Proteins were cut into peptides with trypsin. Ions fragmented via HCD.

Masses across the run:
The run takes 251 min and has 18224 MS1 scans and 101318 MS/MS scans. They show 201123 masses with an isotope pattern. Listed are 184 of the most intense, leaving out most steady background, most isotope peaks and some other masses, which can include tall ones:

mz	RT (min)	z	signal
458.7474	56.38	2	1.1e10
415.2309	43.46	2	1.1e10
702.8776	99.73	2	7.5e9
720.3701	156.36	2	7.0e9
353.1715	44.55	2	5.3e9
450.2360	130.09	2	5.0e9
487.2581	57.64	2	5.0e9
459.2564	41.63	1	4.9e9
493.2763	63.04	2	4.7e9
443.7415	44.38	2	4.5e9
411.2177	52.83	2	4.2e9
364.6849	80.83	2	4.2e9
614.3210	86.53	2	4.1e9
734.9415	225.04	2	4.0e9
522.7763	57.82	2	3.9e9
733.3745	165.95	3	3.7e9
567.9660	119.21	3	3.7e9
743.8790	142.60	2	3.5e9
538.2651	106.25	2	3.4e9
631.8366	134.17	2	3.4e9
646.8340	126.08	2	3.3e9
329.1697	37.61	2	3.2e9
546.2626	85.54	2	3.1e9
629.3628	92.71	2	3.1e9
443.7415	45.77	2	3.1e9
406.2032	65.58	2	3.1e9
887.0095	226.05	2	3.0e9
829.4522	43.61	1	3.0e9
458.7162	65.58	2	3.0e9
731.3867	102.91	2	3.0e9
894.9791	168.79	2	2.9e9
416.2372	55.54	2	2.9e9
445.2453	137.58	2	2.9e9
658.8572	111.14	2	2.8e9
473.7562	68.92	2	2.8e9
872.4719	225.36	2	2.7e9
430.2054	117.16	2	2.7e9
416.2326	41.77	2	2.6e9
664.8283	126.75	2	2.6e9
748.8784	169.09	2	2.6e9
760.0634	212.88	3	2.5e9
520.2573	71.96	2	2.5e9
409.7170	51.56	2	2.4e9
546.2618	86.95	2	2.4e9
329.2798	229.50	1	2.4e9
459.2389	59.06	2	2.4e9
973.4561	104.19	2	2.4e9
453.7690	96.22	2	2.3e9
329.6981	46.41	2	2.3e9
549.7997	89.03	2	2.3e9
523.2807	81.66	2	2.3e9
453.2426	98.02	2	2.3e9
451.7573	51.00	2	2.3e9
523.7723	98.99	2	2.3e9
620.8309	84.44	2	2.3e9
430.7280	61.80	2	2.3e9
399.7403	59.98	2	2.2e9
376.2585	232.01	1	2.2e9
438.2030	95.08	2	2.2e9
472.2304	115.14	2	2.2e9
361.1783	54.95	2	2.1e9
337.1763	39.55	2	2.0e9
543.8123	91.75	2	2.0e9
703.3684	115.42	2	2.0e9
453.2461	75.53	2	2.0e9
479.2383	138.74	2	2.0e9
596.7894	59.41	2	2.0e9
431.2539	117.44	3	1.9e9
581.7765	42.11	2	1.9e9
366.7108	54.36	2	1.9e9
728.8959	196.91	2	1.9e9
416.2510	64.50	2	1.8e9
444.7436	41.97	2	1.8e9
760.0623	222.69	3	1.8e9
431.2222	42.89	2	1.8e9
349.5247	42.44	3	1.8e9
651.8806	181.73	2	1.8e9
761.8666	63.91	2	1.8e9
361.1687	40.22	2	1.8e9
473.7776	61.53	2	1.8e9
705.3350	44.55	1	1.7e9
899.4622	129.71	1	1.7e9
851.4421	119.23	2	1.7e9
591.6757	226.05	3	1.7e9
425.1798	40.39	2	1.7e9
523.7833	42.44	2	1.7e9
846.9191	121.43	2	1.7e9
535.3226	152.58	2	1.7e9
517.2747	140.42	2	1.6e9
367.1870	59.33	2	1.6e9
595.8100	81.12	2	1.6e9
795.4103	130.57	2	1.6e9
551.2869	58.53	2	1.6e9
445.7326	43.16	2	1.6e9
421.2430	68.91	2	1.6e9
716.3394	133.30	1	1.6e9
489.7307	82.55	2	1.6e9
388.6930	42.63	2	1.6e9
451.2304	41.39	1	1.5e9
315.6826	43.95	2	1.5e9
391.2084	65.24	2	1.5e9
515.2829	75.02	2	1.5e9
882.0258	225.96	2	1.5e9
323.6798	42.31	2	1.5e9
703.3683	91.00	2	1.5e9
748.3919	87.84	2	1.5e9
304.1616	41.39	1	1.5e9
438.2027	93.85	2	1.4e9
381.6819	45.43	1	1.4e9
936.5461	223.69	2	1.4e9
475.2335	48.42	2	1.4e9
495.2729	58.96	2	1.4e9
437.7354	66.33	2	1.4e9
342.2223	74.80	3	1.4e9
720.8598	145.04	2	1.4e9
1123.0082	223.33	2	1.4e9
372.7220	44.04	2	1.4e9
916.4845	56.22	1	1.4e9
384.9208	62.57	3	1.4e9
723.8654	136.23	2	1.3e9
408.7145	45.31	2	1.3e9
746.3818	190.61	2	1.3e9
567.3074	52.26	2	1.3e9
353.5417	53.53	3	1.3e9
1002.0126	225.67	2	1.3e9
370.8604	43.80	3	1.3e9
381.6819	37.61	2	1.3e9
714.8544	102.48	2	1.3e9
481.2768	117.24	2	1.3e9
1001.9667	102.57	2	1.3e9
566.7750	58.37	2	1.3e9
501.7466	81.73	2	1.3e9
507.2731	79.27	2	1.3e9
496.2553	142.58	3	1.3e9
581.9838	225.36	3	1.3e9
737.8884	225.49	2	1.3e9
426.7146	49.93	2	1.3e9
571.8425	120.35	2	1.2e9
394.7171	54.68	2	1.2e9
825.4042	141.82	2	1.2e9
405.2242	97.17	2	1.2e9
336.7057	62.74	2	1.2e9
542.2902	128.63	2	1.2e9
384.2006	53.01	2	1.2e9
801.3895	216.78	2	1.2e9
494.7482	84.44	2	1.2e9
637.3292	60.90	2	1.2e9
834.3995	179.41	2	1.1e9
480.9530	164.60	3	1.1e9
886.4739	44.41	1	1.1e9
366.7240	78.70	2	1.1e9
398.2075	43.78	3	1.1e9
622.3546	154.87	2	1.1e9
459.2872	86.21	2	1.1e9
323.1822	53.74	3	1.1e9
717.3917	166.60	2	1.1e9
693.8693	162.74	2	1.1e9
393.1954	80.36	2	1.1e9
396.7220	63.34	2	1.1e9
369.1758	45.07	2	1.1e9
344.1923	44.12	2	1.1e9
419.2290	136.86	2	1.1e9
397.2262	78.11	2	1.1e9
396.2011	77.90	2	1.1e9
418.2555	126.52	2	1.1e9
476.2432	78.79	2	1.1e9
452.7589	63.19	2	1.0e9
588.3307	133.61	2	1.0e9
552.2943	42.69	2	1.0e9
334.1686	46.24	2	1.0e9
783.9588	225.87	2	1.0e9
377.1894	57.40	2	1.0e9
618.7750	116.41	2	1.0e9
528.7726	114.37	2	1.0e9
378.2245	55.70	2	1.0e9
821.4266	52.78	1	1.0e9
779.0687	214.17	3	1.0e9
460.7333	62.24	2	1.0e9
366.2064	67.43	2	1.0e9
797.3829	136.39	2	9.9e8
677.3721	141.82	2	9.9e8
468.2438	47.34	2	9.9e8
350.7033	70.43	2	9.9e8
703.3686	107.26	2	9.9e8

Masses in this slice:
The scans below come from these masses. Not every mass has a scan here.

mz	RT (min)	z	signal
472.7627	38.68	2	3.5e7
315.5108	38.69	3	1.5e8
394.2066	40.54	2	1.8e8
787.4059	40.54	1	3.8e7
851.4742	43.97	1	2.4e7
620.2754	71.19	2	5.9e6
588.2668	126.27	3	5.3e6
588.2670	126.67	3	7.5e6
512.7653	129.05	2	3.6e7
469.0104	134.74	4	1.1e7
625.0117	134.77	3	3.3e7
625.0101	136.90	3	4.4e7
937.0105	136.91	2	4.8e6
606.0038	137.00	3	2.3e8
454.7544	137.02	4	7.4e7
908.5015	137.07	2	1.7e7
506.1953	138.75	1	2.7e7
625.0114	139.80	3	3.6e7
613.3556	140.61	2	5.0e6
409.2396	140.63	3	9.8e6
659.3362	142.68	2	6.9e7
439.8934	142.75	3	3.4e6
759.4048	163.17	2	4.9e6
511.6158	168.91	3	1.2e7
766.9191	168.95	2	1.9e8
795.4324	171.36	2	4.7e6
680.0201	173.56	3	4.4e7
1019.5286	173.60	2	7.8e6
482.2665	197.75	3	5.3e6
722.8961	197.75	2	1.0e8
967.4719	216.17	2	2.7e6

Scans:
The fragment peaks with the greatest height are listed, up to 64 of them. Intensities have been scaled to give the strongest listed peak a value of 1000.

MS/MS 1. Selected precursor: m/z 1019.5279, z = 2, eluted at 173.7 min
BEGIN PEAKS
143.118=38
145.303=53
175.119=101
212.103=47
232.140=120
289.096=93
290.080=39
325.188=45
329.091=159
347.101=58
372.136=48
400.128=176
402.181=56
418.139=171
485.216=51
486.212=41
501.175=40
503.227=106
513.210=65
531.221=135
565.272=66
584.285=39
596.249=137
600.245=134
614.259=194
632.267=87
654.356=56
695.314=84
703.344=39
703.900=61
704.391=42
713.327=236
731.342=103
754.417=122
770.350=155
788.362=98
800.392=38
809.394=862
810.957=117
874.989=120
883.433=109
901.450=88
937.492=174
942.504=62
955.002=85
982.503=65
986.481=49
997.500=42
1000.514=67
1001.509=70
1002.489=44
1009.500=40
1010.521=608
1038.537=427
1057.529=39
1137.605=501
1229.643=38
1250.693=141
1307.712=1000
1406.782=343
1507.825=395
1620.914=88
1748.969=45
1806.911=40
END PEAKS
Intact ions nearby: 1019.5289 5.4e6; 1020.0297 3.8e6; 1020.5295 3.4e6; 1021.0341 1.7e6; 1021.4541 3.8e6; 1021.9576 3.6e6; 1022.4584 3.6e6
Sequence: EC[+57.0215]GALTVGIVTKPFGFEGR
Certainty: secure, 99%
Peak identities: y1 (175.119), y2 (232.140), internal-C[+57.0215]GA (289.096), b2 (290.080), b3-H2O (329.091), b3 (347.101), b4-H2O (400.128), internal-C[+57.0215]GAL (402.181), b4 (418.139), a5 (503.227), b5-H2O (513.210), b5 (531.221), y5 (565.272), b6-H2O (614.259), b6 (632.267), y12++ (654.356), y6-NH3 (695.314), a7 (703.344), y13++ (703.900), b7-H2O (713.327), b7 (731.342), y14++ (754.417), b8-H2O (770.350), b8 (788.362), y7 (809.394), y15++ (810.957), y17++ (874.989), b9-H2O (883.433), b9 (901.450), y8 (937.492), y18++ (955.002), b10-H2O (982.503), b10 (1000.514), b10 isotope (1001.509), parent-H2O++ (1010.521), y9 (1038.537), y10 (1137.605), b12 (1229.643), y11 (1250.693), y12 (1307.712), y13 (1406.782), y14 (1507.825), y15 (1620.914), y17 (1748.969), b17 (1806.911)

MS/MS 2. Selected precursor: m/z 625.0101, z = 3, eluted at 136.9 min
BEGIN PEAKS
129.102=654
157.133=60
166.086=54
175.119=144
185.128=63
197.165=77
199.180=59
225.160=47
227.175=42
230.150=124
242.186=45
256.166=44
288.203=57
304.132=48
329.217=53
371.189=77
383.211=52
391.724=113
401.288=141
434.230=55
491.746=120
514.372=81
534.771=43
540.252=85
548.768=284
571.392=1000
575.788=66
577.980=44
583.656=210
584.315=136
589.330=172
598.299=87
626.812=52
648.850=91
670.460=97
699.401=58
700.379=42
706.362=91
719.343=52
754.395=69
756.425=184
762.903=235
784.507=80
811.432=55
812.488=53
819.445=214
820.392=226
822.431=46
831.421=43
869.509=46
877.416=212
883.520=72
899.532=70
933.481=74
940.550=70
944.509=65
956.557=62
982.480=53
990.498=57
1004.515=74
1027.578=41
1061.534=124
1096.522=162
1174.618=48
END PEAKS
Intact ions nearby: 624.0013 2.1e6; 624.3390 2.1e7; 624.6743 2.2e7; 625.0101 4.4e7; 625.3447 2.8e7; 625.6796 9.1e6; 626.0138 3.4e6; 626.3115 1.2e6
Sequence: TKVDALAIAIGTSH[+57.0215]GAYK
Certainty: outside chance, 35%
Peak identities: y1-H2O (129.102), b2 (230.150), b3 (329.217), b7 (699.401), y6 (719.343), b8 (812.488), y7 (820.392), y16++ (822.431), y8 (877.416), b9 (883.520), y9 (990.498), y10 (1061.534), y11 (1174.618)

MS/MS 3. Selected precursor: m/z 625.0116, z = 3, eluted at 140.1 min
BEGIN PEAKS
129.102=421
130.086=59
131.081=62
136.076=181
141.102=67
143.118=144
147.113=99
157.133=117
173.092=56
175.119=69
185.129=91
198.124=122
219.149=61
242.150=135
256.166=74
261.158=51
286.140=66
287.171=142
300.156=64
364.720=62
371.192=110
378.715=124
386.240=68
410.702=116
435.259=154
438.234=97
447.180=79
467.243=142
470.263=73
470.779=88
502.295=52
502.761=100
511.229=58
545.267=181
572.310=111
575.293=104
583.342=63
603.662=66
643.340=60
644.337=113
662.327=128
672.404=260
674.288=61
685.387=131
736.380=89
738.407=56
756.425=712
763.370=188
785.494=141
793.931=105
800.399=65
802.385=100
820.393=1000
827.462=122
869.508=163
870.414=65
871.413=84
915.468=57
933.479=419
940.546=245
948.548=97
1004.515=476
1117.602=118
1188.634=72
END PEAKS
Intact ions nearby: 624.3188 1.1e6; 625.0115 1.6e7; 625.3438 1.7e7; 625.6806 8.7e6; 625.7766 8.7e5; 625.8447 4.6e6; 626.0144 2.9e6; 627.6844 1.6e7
Sequence: TK[+57.0215]VDALAIAIGTSHGAYK
Certainty: uncertain, 45%
Next best: [+57.0215]-TKVDALAIAIGTSHGAYK - outside chance, 20%
Localization is not certain.
Peak identities (best match): y1-H2O (129.102), y1-NH3 (130.086), imm Y (136.076), y1 (147.113), internal-AL-CO (157.133), internal-AL (185.129), internal-AIG (242.150), internal-ALA (256.166), internal-VDA (286.140), b2 (287.171), internal-DAL (300.156), internal-DALA (371.192), b7++ (378.715), b3 (386.240), y8++ (410.702), b8++ (435.259), y4 (438.234), y9++ (467.243), b9++ (470.779), y10++ (502.761), y5 (575.293), y6 (662.327), b6 (685.387), b7-H2O (738.407), b7 (756.425), y7 (763.370), y16++ (793.931), y8-H2O (802.385), y8 (820.393), b8 (869.508), y9-H2O (915.468), y9 (933.479), b9 (940.546), y10 (1004.515), y11 (1117.602), y12 (1188.634)

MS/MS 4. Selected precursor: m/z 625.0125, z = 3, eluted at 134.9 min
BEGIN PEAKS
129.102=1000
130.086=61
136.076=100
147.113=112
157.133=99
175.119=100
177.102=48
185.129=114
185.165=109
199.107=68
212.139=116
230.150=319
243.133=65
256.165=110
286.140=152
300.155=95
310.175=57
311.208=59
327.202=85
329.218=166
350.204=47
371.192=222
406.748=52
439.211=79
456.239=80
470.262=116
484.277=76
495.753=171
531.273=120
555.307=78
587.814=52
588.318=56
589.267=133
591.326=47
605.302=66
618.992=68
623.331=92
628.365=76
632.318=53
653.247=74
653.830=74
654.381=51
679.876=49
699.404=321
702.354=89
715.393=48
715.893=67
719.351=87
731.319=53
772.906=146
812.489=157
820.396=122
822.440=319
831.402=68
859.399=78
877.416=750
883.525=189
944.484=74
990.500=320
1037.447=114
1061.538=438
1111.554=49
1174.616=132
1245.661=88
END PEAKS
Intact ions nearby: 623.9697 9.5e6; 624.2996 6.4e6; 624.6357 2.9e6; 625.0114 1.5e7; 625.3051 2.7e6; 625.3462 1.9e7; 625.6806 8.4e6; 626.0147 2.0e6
Sequence: TKVDALAIAIGTSH[+57.0215]GAYK
Certainty: favoured, 70%
Peak identities: y1-H2O (129.102), y1-NH3 (130.086), imm Y (136.076), y1 (147.113), internal-AL-CO (157.133), internal-AL (185.129), b2-H2O (212.139), b2 (230.150), internal-ALA (256.165), internal-VDA (286.140), internal-DAL (300.155), y2 (310.175), b3-H2O (311.208), b3 (329.218), b7++ (350.204), internal-DALA (371.192), b8++ (406.748), y8++ (439.211), y9++ (495.753), y10++ (531.273), y11++ (587.814), y11++ isotope (588.318), y17+++ (591.326), y12++ (623.331), b6 (628.365), y5 (632.318), y13++ (679.876), b7 (699.404), y14++ (715.393), y14++ isotope (715.893), y6 (719.351), y15++ (772.906), b8 (812.489), y7 (820.396), y16++ (822.440), y8-H2O (859.399), y8 (877.416), b9 (883.525), y9 (990.500), y10 (1061.538), y11 (1174.616), y12 (1245.661)

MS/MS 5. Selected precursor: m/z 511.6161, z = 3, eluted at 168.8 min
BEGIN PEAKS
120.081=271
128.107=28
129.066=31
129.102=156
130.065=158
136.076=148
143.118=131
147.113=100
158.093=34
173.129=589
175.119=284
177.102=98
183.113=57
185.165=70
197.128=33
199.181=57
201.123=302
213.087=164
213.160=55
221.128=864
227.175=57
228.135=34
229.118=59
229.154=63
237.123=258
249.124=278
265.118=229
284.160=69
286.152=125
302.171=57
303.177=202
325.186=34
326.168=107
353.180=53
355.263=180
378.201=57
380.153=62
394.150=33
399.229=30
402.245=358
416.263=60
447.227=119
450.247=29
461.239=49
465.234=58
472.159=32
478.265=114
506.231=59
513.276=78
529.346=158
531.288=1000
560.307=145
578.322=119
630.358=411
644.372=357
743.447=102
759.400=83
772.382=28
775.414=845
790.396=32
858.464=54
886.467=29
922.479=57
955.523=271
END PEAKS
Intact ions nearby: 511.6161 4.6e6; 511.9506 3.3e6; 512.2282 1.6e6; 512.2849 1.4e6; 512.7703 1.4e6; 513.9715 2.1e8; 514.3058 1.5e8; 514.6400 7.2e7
Sequence: TVTYLPDLVEVQR
Certainty: secure, 99%
Peak identities: imm Y (136.076), y1-NH3 (158.093), a2 (173.129), y1 (175.119), b2-H2O (183.113), internal-LV-CO (185.165), b2 (201.123), internal-PD (213.087), internal-LV (213.160), internal-VQ (228.135), internal-DL (229.118), internal-TY-CO (237.123), internal-TY (265.118), b3-H2O (284.160), y2-NH3 (286.152), b3 (302.171), y2 (303.177), internal-LPD (326.168), internal-TYL (378.201), y3 (402.245), b4-H2O (447.227), b4 (465.234), y8++ (478.265), y4-H2O (513.276), y4 (531.288), b5-H2O (560.307), b5 (578.322), y5 (630.358), y6 (743.447), b7-H2O (772.382), b7 (790.396), y7 (858.464), y8 (955.523)

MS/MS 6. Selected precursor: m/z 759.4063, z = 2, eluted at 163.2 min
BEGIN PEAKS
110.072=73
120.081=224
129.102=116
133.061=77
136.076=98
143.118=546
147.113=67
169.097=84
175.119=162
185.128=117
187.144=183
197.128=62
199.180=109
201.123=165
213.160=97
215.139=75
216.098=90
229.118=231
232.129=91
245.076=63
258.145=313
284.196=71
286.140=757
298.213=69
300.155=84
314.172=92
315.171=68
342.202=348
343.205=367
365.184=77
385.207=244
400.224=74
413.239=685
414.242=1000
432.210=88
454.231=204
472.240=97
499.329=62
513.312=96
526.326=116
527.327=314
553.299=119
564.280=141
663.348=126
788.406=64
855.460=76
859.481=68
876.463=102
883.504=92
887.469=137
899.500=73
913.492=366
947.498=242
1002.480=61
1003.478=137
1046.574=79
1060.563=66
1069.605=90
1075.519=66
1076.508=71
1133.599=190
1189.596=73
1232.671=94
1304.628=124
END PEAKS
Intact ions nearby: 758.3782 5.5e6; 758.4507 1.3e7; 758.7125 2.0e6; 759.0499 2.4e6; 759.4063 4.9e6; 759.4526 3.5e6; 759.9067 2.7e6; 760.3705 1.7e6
Sequence: [+57.0215]-LDVSVANVVAQAM[+15.9949]K
Certainty: favoured, 65%
Next best: LD[+57.0215]VSVANVVAQAM[+15.9949]K - outside chance, 10%
Localization is not certain.
Peak identities (best match): y1-H2O (129.102), a1 (143.118), y1 (147.113), a2 (258.145), b2 (286.140), y3 (365.184), b3 (385.207), b4-H2O (454.231), b4 (472.240), b5-H2O (553.299), y5 (564.280), y6 (663.348), b8 (855.460), y8 (876.463), y9-CH4SO (883.504), y9 (947.498), y10 (1046.574), y11-CH4SO (1069.605), y11 (1133.599), y12 (1232.671)

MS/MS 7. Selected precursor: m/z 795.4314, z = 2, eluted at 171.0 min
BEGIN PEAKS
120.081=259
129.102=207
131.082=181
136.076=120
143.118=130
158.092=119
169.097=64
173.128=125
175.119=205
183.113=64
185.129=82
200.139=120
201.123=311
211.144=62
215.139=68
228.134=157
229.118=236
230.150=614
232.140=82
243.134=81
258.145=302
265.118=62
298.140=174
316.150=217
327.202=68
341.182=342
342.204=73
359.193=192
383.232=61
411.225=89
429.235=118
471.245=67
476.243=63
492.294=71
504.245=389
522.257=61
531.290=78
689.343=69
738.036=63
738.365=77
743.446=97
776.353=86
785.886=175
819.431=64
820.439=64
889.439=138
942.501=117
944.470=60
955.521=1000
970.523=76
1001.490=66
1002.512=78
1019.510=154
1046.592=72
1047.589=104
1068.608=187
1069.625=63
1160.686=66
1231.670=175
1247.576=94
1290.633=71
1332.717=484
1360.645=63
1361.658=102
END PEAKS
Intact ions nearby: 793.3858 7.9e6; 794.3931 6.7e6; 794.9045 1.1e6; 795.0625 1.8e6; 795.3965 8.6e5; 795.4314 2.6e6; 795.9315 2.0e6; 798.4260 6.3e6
Compared with scan 5, this peptide measures about 57.02 Da heavier. Recurring here: that scan's y1, y4, y6 and y8. Shifted by that mass: that scan's b2 to 258.145, b3 to 359.193, b4 to 522.257.
Sequence: [+57.0215]-TVTYLPDLVEVQR
Certainty: uncertain, 60%
Peak identities: a1 (131.082), imm Y (136.076), y1-NH3 (158.092), internal-VT-CO (173.128), y1 (175.119), internal-VT-H2O (183.113), internal-VQ-CO (200.139), internal-VT (201.123), internal-LP (211.144), internal-VQ (228.134), internal-DL (229.118), a2 (230.150), b2 (258.145), internal-TY (265.118), b3-H2O (341.182), internal-LVE (342.204), b3 (359.193), b4-H2O (504.245), b4 (522.257), y4 (531.290), y6 (743.446), b8-H2O (942.501), y8 (955.521), y9 (1068.608), y10 (1231.670), y11 (1332.717)

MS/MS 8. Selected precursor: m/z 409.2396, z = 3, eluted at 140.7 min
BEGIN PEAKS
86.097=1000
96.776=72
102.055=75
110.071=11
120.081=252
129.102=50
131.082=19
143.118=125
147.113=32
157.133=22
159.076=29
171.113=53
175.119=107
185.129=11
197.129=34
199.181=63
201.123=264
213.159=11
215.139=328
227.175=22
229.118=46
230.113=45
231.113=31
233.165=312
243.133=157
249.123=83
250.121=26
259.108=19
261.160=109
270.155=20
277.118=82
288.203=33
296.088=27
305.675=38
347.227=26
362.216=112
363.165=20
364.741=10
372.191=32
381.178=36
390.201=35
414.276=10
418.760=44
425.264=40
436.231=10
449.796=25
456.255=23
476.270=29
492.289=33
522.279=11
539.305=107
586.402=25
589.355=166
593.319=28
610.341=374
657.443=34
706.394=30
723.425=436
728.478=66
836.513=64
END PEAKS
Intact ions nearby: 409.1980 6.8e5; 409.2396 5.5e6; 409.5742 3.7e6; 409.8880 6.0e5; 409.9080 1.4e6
Sequence: LEFIIANHIR
Certainty: secure, 99%
Peak identities: imm L/I (86.097), imm E (102.055), imm H (110.071), imm F (120.081), internal-IA-CO (157.133), y1 (175.119), internal-IA (185.129), internal-II-CO (199.181), a2 (215.139), internal-II (227.175), internal-FI-CO (233.165), b2 (243.133), internal-EF-CO (249.123), internal-EF-H2O (259.108), internal-FI (261.160), y4++ (270.155), internal-EF (277.118), y2 (288.203), y5++ (305.675), y6++ (362.216), b3-H2O (372.191), b3 (390.201), y7++ (418.760), y3 (425.264), internal-IANH (436.231), y8++ (492.289), y4-NH3 (522.279), y4 (539.305), y5-NH3 (593.319), y5 (610.341), y6-NH3 (706.394), y6 (723.425), y7 (836.513)

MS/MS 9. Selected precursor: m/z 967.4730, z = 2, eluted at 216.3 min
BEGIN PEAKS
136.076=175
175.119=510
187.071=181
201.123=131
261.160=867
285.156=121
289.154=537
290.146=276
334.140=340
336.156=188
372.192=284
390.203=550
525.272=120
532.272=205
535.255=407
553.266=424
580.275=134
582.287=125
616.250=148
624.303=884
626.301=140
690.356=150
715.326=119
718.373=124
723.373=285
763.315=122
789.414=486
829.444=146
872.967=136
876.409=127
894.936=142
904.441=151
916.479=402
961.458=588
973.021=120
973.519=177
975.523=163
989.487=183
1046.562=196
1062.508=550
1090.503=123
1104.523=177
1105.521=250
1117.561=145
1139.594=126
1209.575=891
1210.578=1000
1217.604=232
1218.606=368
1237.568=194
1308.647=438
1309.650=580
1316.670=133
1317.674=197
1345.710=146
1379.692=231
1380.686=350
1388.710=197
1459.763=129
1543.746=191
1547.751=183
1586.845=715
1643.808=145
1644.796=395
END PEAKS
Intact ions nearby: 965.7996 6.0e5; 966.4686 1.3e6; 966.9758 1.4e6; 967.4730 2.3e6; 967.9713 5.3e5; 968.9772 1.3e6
Sequence: YITYAIFTGDASVLEDR
Certainty: probable, 90%
Peak identities: imm Y (136.076), y1 (175.119), y2 (290.146), internal-TYA (336.156), y4 (532.272), y6 (718.373), y7 (789.414), y8 (904.441), y9 (961.458), y10 (1062.508), y11 (1209.575), y11 isotope (1210.578)

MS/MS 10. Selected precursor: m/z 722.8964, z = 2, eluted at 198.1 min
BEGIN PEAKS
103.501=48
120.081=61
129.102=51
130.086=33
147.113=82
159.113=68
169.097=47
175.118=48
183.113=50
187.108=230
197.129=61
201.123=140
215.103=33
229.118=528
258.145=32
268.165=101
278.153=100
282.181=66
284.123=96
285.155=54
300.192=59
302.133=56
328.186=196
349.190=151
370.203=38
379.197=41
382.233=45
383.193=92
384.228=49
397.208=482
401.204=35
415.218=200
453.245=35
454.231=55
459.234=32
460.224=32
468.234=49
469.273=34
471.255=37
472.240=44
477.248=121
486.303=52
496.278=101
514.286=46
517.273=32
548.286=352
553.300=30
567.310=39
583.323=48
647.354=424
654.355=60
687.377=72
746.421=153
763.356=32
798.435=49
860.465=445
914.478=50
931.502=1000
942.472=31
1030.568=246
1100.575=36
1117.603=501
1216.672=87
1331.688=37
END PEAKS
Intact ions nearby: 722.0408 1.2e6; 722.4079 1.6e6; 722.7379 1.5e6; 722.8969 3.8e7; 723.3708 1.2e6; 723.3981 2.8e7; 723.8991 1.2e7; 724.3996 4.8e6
Sequence: LDVSVANVVAQAMK
Certainty: secure, 99%
Peak identities: y1-H2O (129.102), y1-NH3 (130.086), y1 (147.113), internal-VS-CO (159.113), internal-VS-H2O (169.097), internal-VS (187.108), a2 (201.123), internal-DV (215.103), b2 (229.118), internal-SVA (258.145), y2 (278.153), internal-DVS-H2O (284.123), internal-VAN (285.155), a3 (300.192), internal-DVS (302.133), b3 (328.186), y3 (349.190), b4-H2O (397.208), internal-DVSV (401.204), b4 (415.218), y4-NH3 (460.224), y4 (477.248), b5-H2O (496.278), b5 (514.286), y5 (548.286), b6-H2O (567.310), y6 (647.354), y7 (746.421), b8 (798.435), y8 (860.465), y9-NH3 (914.478), y9 (931.502), y10 (1030.568), y11-NH3 (1100.575), y11 (1117.603), y12 (1216.672), y13 (1331.688)

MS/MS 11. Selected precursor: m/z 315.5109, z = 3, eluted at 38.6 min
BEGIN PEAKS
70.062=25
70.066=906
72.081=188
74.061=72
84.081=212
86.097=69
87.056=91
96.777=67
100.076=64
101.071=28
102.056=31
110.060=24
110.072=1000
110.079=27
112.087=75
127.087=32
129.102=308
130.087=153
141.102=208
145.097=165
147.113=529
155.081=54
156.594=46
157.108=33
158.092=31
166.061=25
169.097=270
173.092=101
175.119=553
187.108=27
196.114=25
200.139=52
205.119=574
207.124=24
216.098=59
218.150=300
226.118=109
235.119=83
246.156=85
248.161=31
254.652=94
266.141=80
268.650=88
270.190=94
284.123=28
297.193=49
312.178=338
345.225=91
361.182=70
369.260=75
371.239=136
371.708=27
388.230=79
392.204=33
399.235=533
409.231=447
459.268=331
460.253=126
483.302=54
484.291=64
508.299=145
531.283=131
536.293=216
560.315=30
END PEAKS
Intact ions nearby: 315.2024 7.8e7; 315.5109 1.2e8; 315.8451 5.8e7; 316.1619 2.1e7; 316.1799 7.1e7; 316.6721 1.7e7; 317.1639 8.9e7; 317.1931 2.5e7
Sequence: RLEHPHR
Certainty: secure, 98%
Peak identities: imm P (70.066), imm L/I (86.097), imm E (102.056), imm H (110.072), imm R-NH3 (112.087), b2-NH3++ (127.087), y2++ (156.594), y1-H2O (157.108), y1-NH3 (158.092), y1 (175.119), y3++ (205.119), internal-HP-CO (207.124), internal-HP (235.119), b4++ (268.650), b2 (270.190), y2 (312.178), a3 (371.239), y3-NH3 (392.204), b3 (399.235), y3 (409.231), a4 (508.299), b4 (536.293)

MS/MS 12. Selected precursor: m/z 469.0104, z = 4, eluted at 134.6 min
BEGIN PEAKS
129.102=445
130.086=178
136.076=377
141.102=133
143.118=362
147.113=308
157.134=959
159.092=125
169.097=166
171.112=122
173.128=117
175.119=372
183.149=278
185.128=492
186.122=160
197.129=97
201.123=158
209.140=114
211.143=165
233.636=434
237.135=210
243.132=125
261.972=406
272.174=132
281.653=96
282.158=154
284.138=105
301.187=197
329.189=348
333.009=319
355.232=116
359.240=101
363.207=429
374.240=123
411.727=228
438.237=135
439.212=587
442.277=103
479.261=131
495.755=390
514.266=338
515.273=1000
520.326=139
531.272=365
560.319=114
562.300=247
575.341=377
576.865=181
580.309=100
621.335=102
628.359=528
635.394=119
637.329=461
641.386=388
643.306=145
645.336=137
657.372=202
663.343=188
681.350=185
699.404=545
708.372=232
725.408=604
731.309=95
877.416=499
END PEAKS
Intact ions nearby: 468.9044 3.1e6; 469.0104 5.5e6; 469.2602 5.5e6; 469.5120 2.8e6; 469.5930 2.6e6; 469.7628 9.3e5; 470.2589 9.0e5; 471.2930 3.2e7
Sequence: TKVDALAIAIGTSH[+57.0215]GAYK
Certainty: outside chance, 35%
Peak identities: y1-H2O (129.102), y1-NH3 (130.086), imm Y (136.076), y1 (147.113), internal-IAIG (355.232), y4 (438.237), y8++ (439.212), b14+++ (479.261), y9++ (495.755), b5 (515.273), y10++ (531.272), b6 (628.359), b7 (699.404), y8 (877.416)

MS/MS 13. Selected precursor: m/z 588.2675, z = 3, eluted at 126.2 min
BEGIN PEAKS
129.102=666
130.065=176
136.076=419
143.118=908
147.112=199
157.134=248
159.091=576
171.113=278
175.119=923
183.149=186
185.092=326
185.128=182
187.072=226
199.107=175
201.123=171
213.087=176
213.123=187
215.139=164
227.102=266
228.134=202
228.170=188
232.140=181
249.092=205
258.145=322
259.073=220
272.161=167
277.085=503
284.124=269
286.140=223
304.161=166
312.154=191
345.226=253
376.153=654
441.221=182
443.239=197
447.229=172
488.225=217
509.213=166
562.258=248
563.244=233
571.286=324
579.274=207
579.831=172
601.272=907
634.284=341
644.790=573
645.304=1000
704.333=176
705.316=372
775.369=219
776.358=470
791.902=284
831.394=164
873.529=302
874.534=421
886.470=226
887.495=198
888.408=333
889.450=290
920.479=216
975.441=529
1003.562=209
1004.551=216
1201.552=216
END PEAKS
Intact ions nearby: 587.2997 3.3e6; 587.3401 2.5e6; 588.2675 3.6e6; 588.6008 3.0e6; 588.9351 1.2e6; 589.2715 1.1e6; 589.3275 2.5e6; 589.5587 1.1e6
Sequence: M[+15.9949]EVVSPESGWGFHER
Certainty: secure, 99%
Peak identities: imm W (159.091), y1 (175.119), b2-CH4SO (213.087), a2 (249.092), b2-H2O (259.073), b2 (277.085), y4-NH3++ (286.140), y2 (304.161), b3-CH4SO (312.154), b3 (376.153), y3 (441.221), y8++ (488.225), b5 (562.258), y10++ (601.272), y11++ (644.790), y5 (645.304), y6 (831.394), y7 (888.408), y8 (975.441), y10 (1201.552)

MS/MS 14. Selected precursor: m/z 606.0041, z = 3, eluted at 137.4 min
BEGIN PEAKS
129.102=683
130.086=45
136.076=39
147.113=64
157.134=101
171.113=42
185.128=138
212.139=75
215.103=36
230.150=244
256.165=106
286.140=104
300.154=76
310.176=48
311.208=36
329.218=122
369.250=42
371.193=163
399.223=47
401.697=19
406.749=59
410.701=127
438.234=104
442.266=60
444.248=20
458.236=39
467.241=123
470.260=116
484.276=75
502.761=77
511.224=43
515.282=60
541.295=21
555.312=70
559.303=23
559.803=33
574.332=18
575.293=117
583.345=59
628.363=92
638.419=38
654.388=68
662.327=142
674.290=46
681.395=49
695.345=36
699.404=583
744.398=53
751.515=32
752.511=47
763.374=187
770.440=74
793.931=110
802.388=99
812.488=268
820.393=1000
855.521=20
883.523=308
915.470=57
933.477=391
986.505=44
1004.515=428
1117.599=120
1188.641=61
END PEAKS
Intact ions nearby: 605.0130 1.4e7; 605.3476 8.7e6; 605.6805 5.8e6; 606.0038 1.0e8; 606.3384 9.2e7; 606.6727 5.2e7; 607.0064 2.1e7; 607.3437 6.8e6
Sequence: TKVDALAIAIGTSHGAYK
Certainty: secure, 99%
Peak identities: y1-H2O (129.102), y1-NH3 (130.086), imm Y (136.076), y1 (147.113), internal-AL-CO (157.134), internal-IG (171.113), internal-AL (185.128), b2-H2O (212.139), internal-VD (215.103), b2 (230.150), internal-ALA (256.165), internal-VDA (286.140), internal-DAL (300.154), y2 (310.176), b3-H2O (311.208), b3 (329.218), internal-ALAI (369.250), internal-DALA (371.193), internal-VDAL (399.223), y8-H2O++ (401.697), b8++ (406.749), y8++ (410.701), y4 (438.234), b9++ (442.266), b4 (444.248), y9-H2O++ (458.236), y9++ (467.241), y10++ (502.761), b5 (515.282), y11++ (559.303), y5 (575.293), b6 (628.363), y6 (662.327), b7-H2O (681.395), b7 (699.404), y15++ (744.398), y7 (763.374), y16++ (793.931), y8-H2O (802.388), b8 (812.488), y8 (820.393), b9 (883.523), y9-H2O (915.470), y9 (933.477), y10-H2O (986.505), y10 (1004.515), y11 (1117.599), y12 (1188.641)

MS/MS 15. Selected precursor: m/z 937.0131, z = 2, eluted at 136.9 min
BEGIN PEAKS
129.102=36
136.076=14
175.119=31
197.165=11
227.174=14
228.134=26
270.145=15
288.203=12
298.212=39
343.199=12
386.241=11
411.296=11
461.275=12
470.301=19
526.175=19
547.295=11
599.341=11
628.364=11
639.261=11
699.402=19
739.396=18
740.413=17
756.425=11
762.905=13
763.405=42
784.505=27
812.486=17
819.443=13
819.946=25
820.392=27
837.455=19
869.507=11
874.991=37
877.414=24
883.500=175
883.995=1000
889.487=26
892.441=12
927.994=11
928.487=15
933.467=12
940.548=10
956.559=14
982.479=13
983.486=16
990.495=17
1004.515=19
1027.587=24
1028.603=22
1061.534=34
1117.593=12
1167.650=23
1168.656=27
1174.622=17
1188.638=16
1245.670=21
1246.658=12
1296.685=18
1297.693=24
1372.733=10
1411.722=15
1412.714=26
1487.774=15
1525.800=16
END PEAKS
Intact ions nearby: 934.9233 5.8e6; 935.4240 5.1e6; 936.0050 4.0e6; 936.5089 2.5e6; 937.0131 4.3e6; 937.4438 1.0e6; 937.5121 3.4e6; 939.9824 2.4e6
Sequence: no confident match

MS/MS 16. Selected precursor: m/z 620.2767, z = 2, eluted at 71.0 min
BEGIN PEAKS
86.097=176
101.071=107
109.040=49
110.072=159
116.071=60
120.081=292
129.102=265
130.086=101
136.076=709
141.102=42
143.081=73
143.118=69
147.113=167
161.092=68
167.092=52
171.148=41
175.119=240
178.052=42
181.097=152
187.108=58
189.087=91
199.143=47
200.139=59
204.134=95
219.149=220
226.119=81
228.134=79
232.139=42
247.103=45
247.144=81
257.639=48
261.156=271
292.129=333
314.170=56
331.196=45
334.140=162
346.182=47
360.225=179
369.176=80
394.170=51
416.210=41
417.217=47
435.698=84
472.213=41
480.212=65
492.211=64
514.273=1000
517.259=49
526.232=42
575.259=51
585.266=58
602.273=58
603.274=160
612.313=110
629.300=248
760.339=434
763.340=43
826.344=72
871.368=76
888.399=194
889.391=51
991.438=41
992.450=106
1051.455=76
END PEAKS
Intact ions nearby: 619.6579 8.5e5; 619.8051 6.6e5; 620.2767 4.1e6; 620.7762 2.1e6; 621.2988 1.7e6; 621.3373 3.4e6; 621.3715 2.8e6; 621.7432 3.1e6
Sequence: STYQMDPANGR
Certainty: secure, 99%
Peak identities: imm Q (101.071), imm Y (136.076), a2 (161.092), y1 (175.119), b2 (189.087), y2 (232.139), y5++ (257.639), internal-YQ (292.129), b3-H2O (334.140), y3 (346.182), y4 (417.217), y8-H2O++ (435.698), b4 (480.212), y5 (514.273), y9++ (526.232), y6 (629.300), y7 (760.339), y8-NH3 (871.368), y8 (888.399), y9 (1051.455)

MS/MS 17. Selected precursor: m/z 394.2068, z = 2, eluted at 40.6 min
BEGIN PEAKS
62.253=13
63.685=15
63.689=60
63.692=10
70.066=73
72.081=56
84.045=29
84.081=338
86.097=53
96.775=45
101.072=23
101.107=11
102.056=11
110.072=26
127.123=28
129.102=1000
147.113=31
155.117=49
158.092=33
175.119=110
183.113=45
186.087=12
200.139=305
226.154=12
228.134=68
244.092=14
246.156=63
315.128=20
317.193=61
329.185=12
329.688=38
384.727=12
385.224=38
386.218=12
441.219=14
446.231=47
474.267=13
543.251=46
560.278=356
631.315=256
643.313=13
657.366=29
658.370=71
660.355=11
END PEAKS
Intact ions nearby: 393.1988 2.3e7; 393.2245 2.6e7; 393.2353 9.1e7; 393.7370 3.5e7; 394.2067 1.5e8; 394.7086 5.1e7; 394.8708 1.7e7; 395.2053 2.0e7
Sequence: [+57.0215]-VANEAAR
Certainty: probable, 85%
Peak identities: imm V (72.081), imm E-H2O (84.045), imm E (102.056), a1 (129.102), y1-NH3 (158.092), y1 (175.119), internal-AN (186.087), a2 (200.139), b2 (228.134), internal-NE (244.092), y2 (246.156), internal-ANE (315.128), y3 (317.193), y4 (446.231), y5-NH3 (543.251), y5 (560.278), y6 (631.315)

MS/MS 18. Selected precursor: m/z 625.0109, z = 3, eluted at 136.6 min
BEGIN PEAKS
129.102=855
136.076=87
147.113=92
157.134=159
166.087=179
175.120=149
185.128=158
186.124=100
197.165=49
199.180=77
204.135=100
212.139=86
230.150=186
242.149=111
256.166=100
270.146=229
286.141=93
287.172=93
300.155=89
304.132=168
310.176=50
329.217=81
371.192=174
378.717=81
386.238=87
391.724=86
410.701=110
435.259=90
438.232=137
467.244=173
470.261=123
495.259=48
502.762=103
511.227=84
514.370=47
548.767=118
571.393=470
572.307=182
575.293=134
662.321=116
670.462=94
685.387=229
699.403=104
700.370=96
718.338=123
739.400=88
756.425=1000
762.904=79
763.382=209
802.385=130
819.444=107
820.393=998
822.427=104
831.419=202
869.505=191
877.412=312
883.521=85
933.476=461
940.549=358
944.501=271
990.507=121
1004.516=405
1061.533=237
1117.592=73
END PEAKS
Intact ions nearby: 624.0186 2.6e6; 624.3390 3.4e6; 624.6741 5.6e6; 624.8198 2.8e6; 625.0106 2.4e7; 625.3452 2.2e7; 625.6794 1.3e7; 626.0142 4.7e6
Against scan 14, this peptide measures about 57.02 Da heavier. Recurring here: that scan's y7, y8, y8++, y9, y9++, y10, y10++ and y11. Shifted by that mass, divided by the ion's charge: that scan's b5 to 572.307, b6 to 685.387, b7 to 756.425, b8 to 869.505, b8++ to 435.259.
Sequence: TKVD[+57.0215]ALAIAIGTSHGAYK
Certainty: uncertain, 50%
Next best: TK[+57.0215]VDALAIAIGTSHGAYK - outside chance, 10%; [+57.0215]-TKVDALAIAIGTSHGAYK - outside chance, 10%
Localization is not certain.
Peak identities (best match): y1-H2O (129.102), imm Y (136.076), y1 (147.113), internal-AL-CO (157.134), internal-AL (185.128), b2-H2O (212.139), b2 (230.150), internal-AIG (242.149), internal-ALA (256.166), y2 (310.176), b3 (329.217), b7++ (378.717), y8++ (410.701), b8++ (435.259), y4 (438.232), y9++ (467.244), y10++ (502.762), b5 (572.307), y5 (575.293), y6 (662.321), b6 (685.387), b7-NH3 (739.400), b7 (756.425), y7 (763.382), y8-H2O (802.385), y8 (820.393), b8 (869.505), y9 (933.476), b9 (940.549), y10 (1004.516), y11 (1117.592)

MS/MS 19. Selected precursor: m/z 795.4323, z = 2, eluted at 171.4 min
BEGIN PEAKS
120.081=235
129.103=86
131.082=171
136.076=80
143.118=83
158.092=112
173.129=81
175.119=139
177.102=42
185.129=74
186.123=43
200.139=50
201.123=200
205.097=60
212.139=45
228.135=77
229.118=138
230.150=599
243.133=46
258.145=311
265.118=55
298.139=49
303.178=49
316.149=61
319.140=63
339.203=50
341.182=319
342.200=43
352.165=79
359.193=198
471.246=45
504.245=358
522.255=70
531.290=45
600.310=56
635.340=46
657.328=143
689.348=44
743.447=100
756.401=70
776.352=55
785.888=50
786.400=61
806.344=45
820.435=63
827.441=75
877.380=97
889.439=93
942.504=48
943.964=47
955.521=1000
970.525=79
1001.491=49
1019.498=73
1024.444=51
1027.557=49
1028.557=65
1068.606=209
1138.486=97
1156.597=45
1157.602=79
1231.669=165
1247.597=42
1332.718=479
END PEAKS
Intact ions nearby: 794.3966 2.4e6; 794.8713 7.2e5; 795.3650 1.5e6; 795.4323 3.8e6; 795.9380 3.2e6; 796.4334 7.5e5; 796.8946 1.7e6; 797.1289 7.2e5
Against scan 5, the neutral mass is about 57.02 Da heavier. Shared peaks include that scan's y1, y2, y4, y6 and y8. Moved by the same mass: scan 5's b2 to 258.145, b3 to 359.193, b4 to 522.255, b5 to 635.340.
Sequence: [+57.0215]-TVTYLPDLVEVQR
Certainty: uncertain, 55%
Peak identities: a1 (131.082), imm Y (136.076), y1-NH3 (158.092), internal-VT-CO (173.129), y1 (175.119), internal-VQ-CO (200.139), internal-VT (201.123), internal-VQ (228.135), internal-DL (229.118), a2 (230.150), b2 (258.145), internal-TY (265.118), y2 (303.178), b3-H2O (341.182), internal-LVE (342.200), b3 (359.193), b4-H2O (504.245), b4 (522.255), y4 (531.290), b5 (635.340), y6 (743.447), y8 (955.521), y9 (1068.606), y10 (1231.669), y11 (1332.718)

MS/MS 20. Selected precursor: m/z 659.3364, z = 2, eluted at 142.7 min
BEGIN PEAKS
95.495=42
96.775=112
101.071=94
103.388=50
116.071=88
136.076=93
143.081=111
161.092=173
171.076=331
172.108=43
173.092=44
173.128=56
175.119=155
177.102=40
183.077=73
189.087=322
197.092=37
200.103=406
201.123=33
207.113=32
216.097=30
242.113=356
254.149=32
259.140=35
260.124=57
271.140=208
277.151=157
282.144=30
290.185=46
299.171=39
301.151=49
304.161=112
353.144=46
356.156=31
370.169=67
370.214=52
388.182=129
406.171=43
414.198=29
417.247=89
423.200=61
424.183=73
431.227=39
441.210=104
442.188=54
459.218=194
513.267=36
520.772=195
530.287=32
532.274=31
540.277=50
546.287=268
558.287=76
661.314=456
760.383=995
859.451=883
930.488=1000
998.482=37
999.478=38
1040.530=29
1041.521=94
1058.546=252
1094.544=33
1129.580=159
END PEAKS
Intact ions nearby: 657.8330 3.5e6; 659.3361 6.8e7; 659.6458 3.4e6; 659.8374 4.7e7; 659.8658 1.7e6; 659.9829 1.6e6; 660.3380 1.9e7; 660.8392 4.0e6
Sequence: STAQAVIDDLER
Certainty: secure, 99%
Peak identities: imm Q (101.071), a2 (161.092), b2-H2O (171.076), internal-AQ-CO (172.108), internal-TA (173.092), y1 (175.119), b2 (189.087), internal-AQ (200.103), b3-H2O (242.113), b3 (260.124), internal-AQA (271.140), internal-QAV (299.171), internal-TAQ (301.151), y2 (304.161), b4-H2O (370.169), b4 (388.182), y3 (417.247), a5 (431.227), b5-H2O (441.210), b5-NH3 (442.188), b5 (459.218), y9-H2O++ (520.772), y4 (532.274), b6-H2O (540.277), b6 (558.287), y6 (760.383), y7 (859.451), y8 (930.488), y9-H2O (1040.530), y9-NH3 (1041.521), y9 (1058.546), y10 (1129.580)

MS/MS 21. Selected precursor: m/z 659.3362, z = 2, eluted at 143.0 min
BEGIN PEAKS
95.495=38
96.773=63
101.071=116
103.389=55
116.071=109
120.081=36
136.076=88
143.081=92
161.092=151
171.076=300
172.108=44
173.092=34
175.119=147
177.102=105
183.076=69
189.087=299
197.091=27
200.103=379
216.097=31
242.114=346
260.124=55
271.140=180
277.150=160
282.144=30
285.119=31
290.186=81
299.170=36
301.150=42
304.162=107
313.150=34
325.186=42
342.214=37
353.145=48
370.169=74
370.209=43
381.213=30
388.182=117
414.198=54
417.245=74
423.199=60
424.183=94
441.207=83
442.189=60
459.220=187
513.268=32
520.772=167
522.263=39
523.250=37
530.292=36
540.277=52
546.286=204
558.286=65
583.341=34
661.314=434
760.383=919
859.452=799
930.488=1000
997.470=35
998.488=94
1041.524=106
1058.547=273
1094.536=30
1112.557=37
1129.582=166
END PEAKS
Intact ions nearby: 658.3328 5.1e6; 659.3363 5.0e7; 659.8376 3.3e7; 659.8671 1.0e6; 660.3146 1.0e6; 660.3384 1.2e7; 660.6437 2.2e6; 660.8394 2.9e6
Same precursor as scan 20 and at about the same time. Shared peaks include that scan's y1, y2, y3, y6, y7, y8, y9 and y10.
Sequence: STAQAVIDDLER
Certainty: secure, 99%
Peak identities: imm Q (101.071), a2 (161.092), b2-H2O (171.076), internal-AQ-CO (172.108), internal-TA (173.092), y1 (175.119), b2 (189.087), internal-AQ (200.103), b3-H2O (242.114), b3 (260.124), internal-AQA (271.140), internal-QAV (299.170), internal-TAQ (301.150), y2 (304.162), b4-H2O (370.169), internal-AQAV (370.209), b4 (388.182), y3 (417.245), b5-H2O (441.207), b5-NH3 (442.189), b5 (459.220), y9-H2O++ (520.772), a6 (530.292), b6-H2O (540.277), b6 (558.286), y6 (760.383), y7 (859.452), y8 (930.488), y9-NH3 (1041.524), y9 (1058.547), y10-NH3 (1112.557), y10 (1129.582)

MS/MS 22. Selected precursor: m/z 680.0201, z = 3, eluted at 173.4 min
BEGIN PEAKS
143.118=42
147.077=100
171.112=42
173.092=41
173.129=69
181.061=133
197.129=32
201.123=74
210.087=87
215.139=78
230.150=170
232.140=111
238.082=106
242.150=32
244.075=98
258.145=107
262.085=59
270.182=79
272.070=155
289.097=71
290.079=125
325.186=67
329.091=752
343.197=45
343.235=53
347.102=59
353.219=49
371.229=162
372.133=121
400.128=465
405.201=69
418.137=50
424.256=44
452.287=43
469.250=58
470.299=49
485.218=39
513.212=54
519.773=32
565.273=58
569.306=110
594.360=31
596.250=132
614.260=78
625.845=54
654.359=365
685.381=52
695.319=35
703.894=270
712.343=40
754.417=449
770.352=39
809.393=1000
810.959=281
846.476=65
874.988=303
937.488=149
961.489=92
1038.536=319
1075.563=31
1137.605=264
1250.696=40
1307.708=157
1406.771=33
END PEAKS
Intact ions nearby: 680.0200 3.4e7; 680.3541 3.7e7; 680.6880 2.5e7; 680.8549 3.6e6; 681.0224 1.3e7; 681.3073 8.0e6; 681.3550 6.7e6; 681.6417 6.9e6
The same neutral mass as scan 1, at another charge and at about the same time. Shared peaks include that scan's y11, y12, y12++, y13, y13++, y14++, y15++ and y17++.
Sequence: EC[+57.0215]GALTVGIVTKPFGFEGR
Certainty: secure, 99%
Peak identities: internal-GI-CO (143.118), internal-GI (171.112), internal-TV-CO (173.129), internal-LT-H2O (197.129), internal-TV (201.123), internal-LT (215.139), internal-TK (230.150), y2 (232.140), internal-GAL (242.150), internal-TVG (258.145), a2 (262.085), internal-VGI (270.182), b2-H2O (272.070), internal-C[+57.0215]GA (289.097), b2 (290.079), b3-H2O (329.091), internal-GALT (343.197), b3 (347.102), internal-LTVG (371.229), b4-H2O (400.128), y7++ (405.201), b4 (418.137), y8++ (469.250), b5-H2O (513.212), y9++ (519.773), y5 (565.273), y10++ (569.306), b6-H2O (614.260), y11++ (625.845), y12++ (654.359), y6-NH3 (695.319), y13++ (703.894), y6 (712.343), y14++ (754.417), b8-H2O (770.352), y7 (809.393), y15++ (810.959), y16++ (846.476), y17++ (874.988), y8 (937.488), y9 (1038.536), y10 (1137.605), y11 (1250.696), y12 (1307.708), y13 (1406.771)

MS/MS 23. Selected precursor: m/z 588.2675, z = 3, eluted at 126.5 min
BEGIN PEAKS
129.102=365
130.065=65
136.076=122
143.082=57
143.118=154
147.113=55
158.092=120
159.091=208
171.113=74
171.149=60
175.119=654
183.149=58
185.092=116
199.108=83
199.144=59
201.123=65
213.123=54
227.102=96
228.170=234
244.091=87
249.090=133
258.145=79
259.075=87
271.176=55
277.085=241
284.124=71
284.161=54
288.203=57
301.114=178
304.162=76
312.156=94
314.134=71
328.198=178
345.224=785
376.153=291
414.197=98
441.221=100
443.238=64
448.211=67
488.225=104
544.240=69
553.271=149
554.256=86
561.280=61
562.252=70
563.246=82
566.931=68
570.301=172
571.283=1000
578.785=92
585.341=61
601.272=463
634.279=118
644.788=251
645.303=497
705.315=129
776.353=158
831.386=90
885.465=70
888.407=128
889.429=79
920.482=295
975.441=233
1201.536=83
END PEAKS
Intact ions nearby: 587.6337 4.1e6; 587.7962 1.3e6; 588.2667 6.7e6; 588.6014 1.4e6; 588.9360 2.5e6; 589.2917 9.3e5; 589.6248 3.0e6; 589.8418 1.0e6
The same precursor as scan 13 and at about the same time. Shared peaks include scan 13's y5, y6, y7, y8, y8++, y10, y10++ and y11++.
Sequence: M[+15.9949]EVVSPESGWGFHER
Certainty: secure, 99%
Peak identities: y1-NH3 (158.092), imm W (159.091), y1 (175.119), a2 (249.090), b2-H2O (259.075), b2 (277.085), internal-VSP (284.161), y2 (304.162), b3-CH4SO (312.156), internal-SPE (314.134), b3 (376.153), y3 (441.221), y8++ (488.225), b5-H2O (544.240), b5 (562.252), parent-CH4SO+++ (566.931), y10++ (601.272), y11++ (644.788), y5 (645.303), y6 (831.386), y7 (888.407), y8 (975.441), y10 (1201.536)

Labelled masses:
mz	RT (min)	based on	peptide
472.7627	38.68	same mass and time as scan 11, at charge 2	RLEHPHR
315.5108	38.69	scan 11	RLEHPHR
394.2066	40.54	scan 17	[+57.0215]-VANEAAR
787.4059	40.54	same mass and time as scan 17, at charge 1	[+57.0215]-VANEAAR
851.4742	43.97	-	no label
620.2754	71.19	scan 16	STYQMDPANGR
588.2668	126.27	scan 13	M[+15.9949]EVVSPESGWGFHER
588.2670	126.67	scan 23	M[+15.9949]EVVSPESGWGFHER
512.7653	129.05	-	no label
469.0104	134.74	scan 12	TKVDALAIAIGTSH[+57.0215]GAYK (only a guess)
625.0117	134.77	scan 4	TKVDALAIAIGTSH[+57.0215]GAYK (uncertain)
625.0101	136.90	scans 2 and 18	TKVD[+57.0215]ALAIAIGTSHGAYK (uncertain)
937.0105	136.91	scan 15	no label
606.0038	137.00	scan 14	TKVDALAIAIGTSHGAYK
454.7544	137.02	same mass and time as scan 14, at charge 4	TKVDALAIAIGTSHGAYK
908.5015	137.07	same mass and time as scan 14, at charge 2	TKVDALAIAIGTSHGAYK
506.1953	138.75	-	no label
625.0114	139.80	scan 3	TK[+57.0215]VDALAIAIGTSHGAYK (only a guess)
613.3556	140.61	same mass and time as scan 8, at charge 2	LEFIIANHIR
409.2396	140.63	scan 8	LEFIIANHIR
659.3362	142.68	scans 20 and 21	STAQAVIDDLER
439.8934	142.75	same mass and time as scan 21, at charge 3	STAQAVIDDLER
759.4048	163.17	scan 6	[+57.0215]-LDVSVANVVAQAM[+15.9949]K (uncertain)
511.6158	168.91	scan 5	TVTYLPDLVEVQR
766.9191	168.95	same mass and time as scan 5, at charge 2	TVTYLPDLVEVQR
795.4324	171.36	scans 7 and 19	[+57.0215]-TVTYLPDLVEVQR (uncertain)
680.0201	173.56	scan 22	EC[+57.0215]GALTVGIVTKPFGFEGR
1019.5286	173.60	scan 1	EC[+57.0215]GALTVGIVTKPFGFEGR
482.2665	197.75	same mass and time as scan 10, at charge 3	LDVSVANVVAQAMK
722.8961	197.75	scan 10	LDVSVANVVAQAMK
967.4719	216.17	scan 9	YITYAIFTGDASVLEDR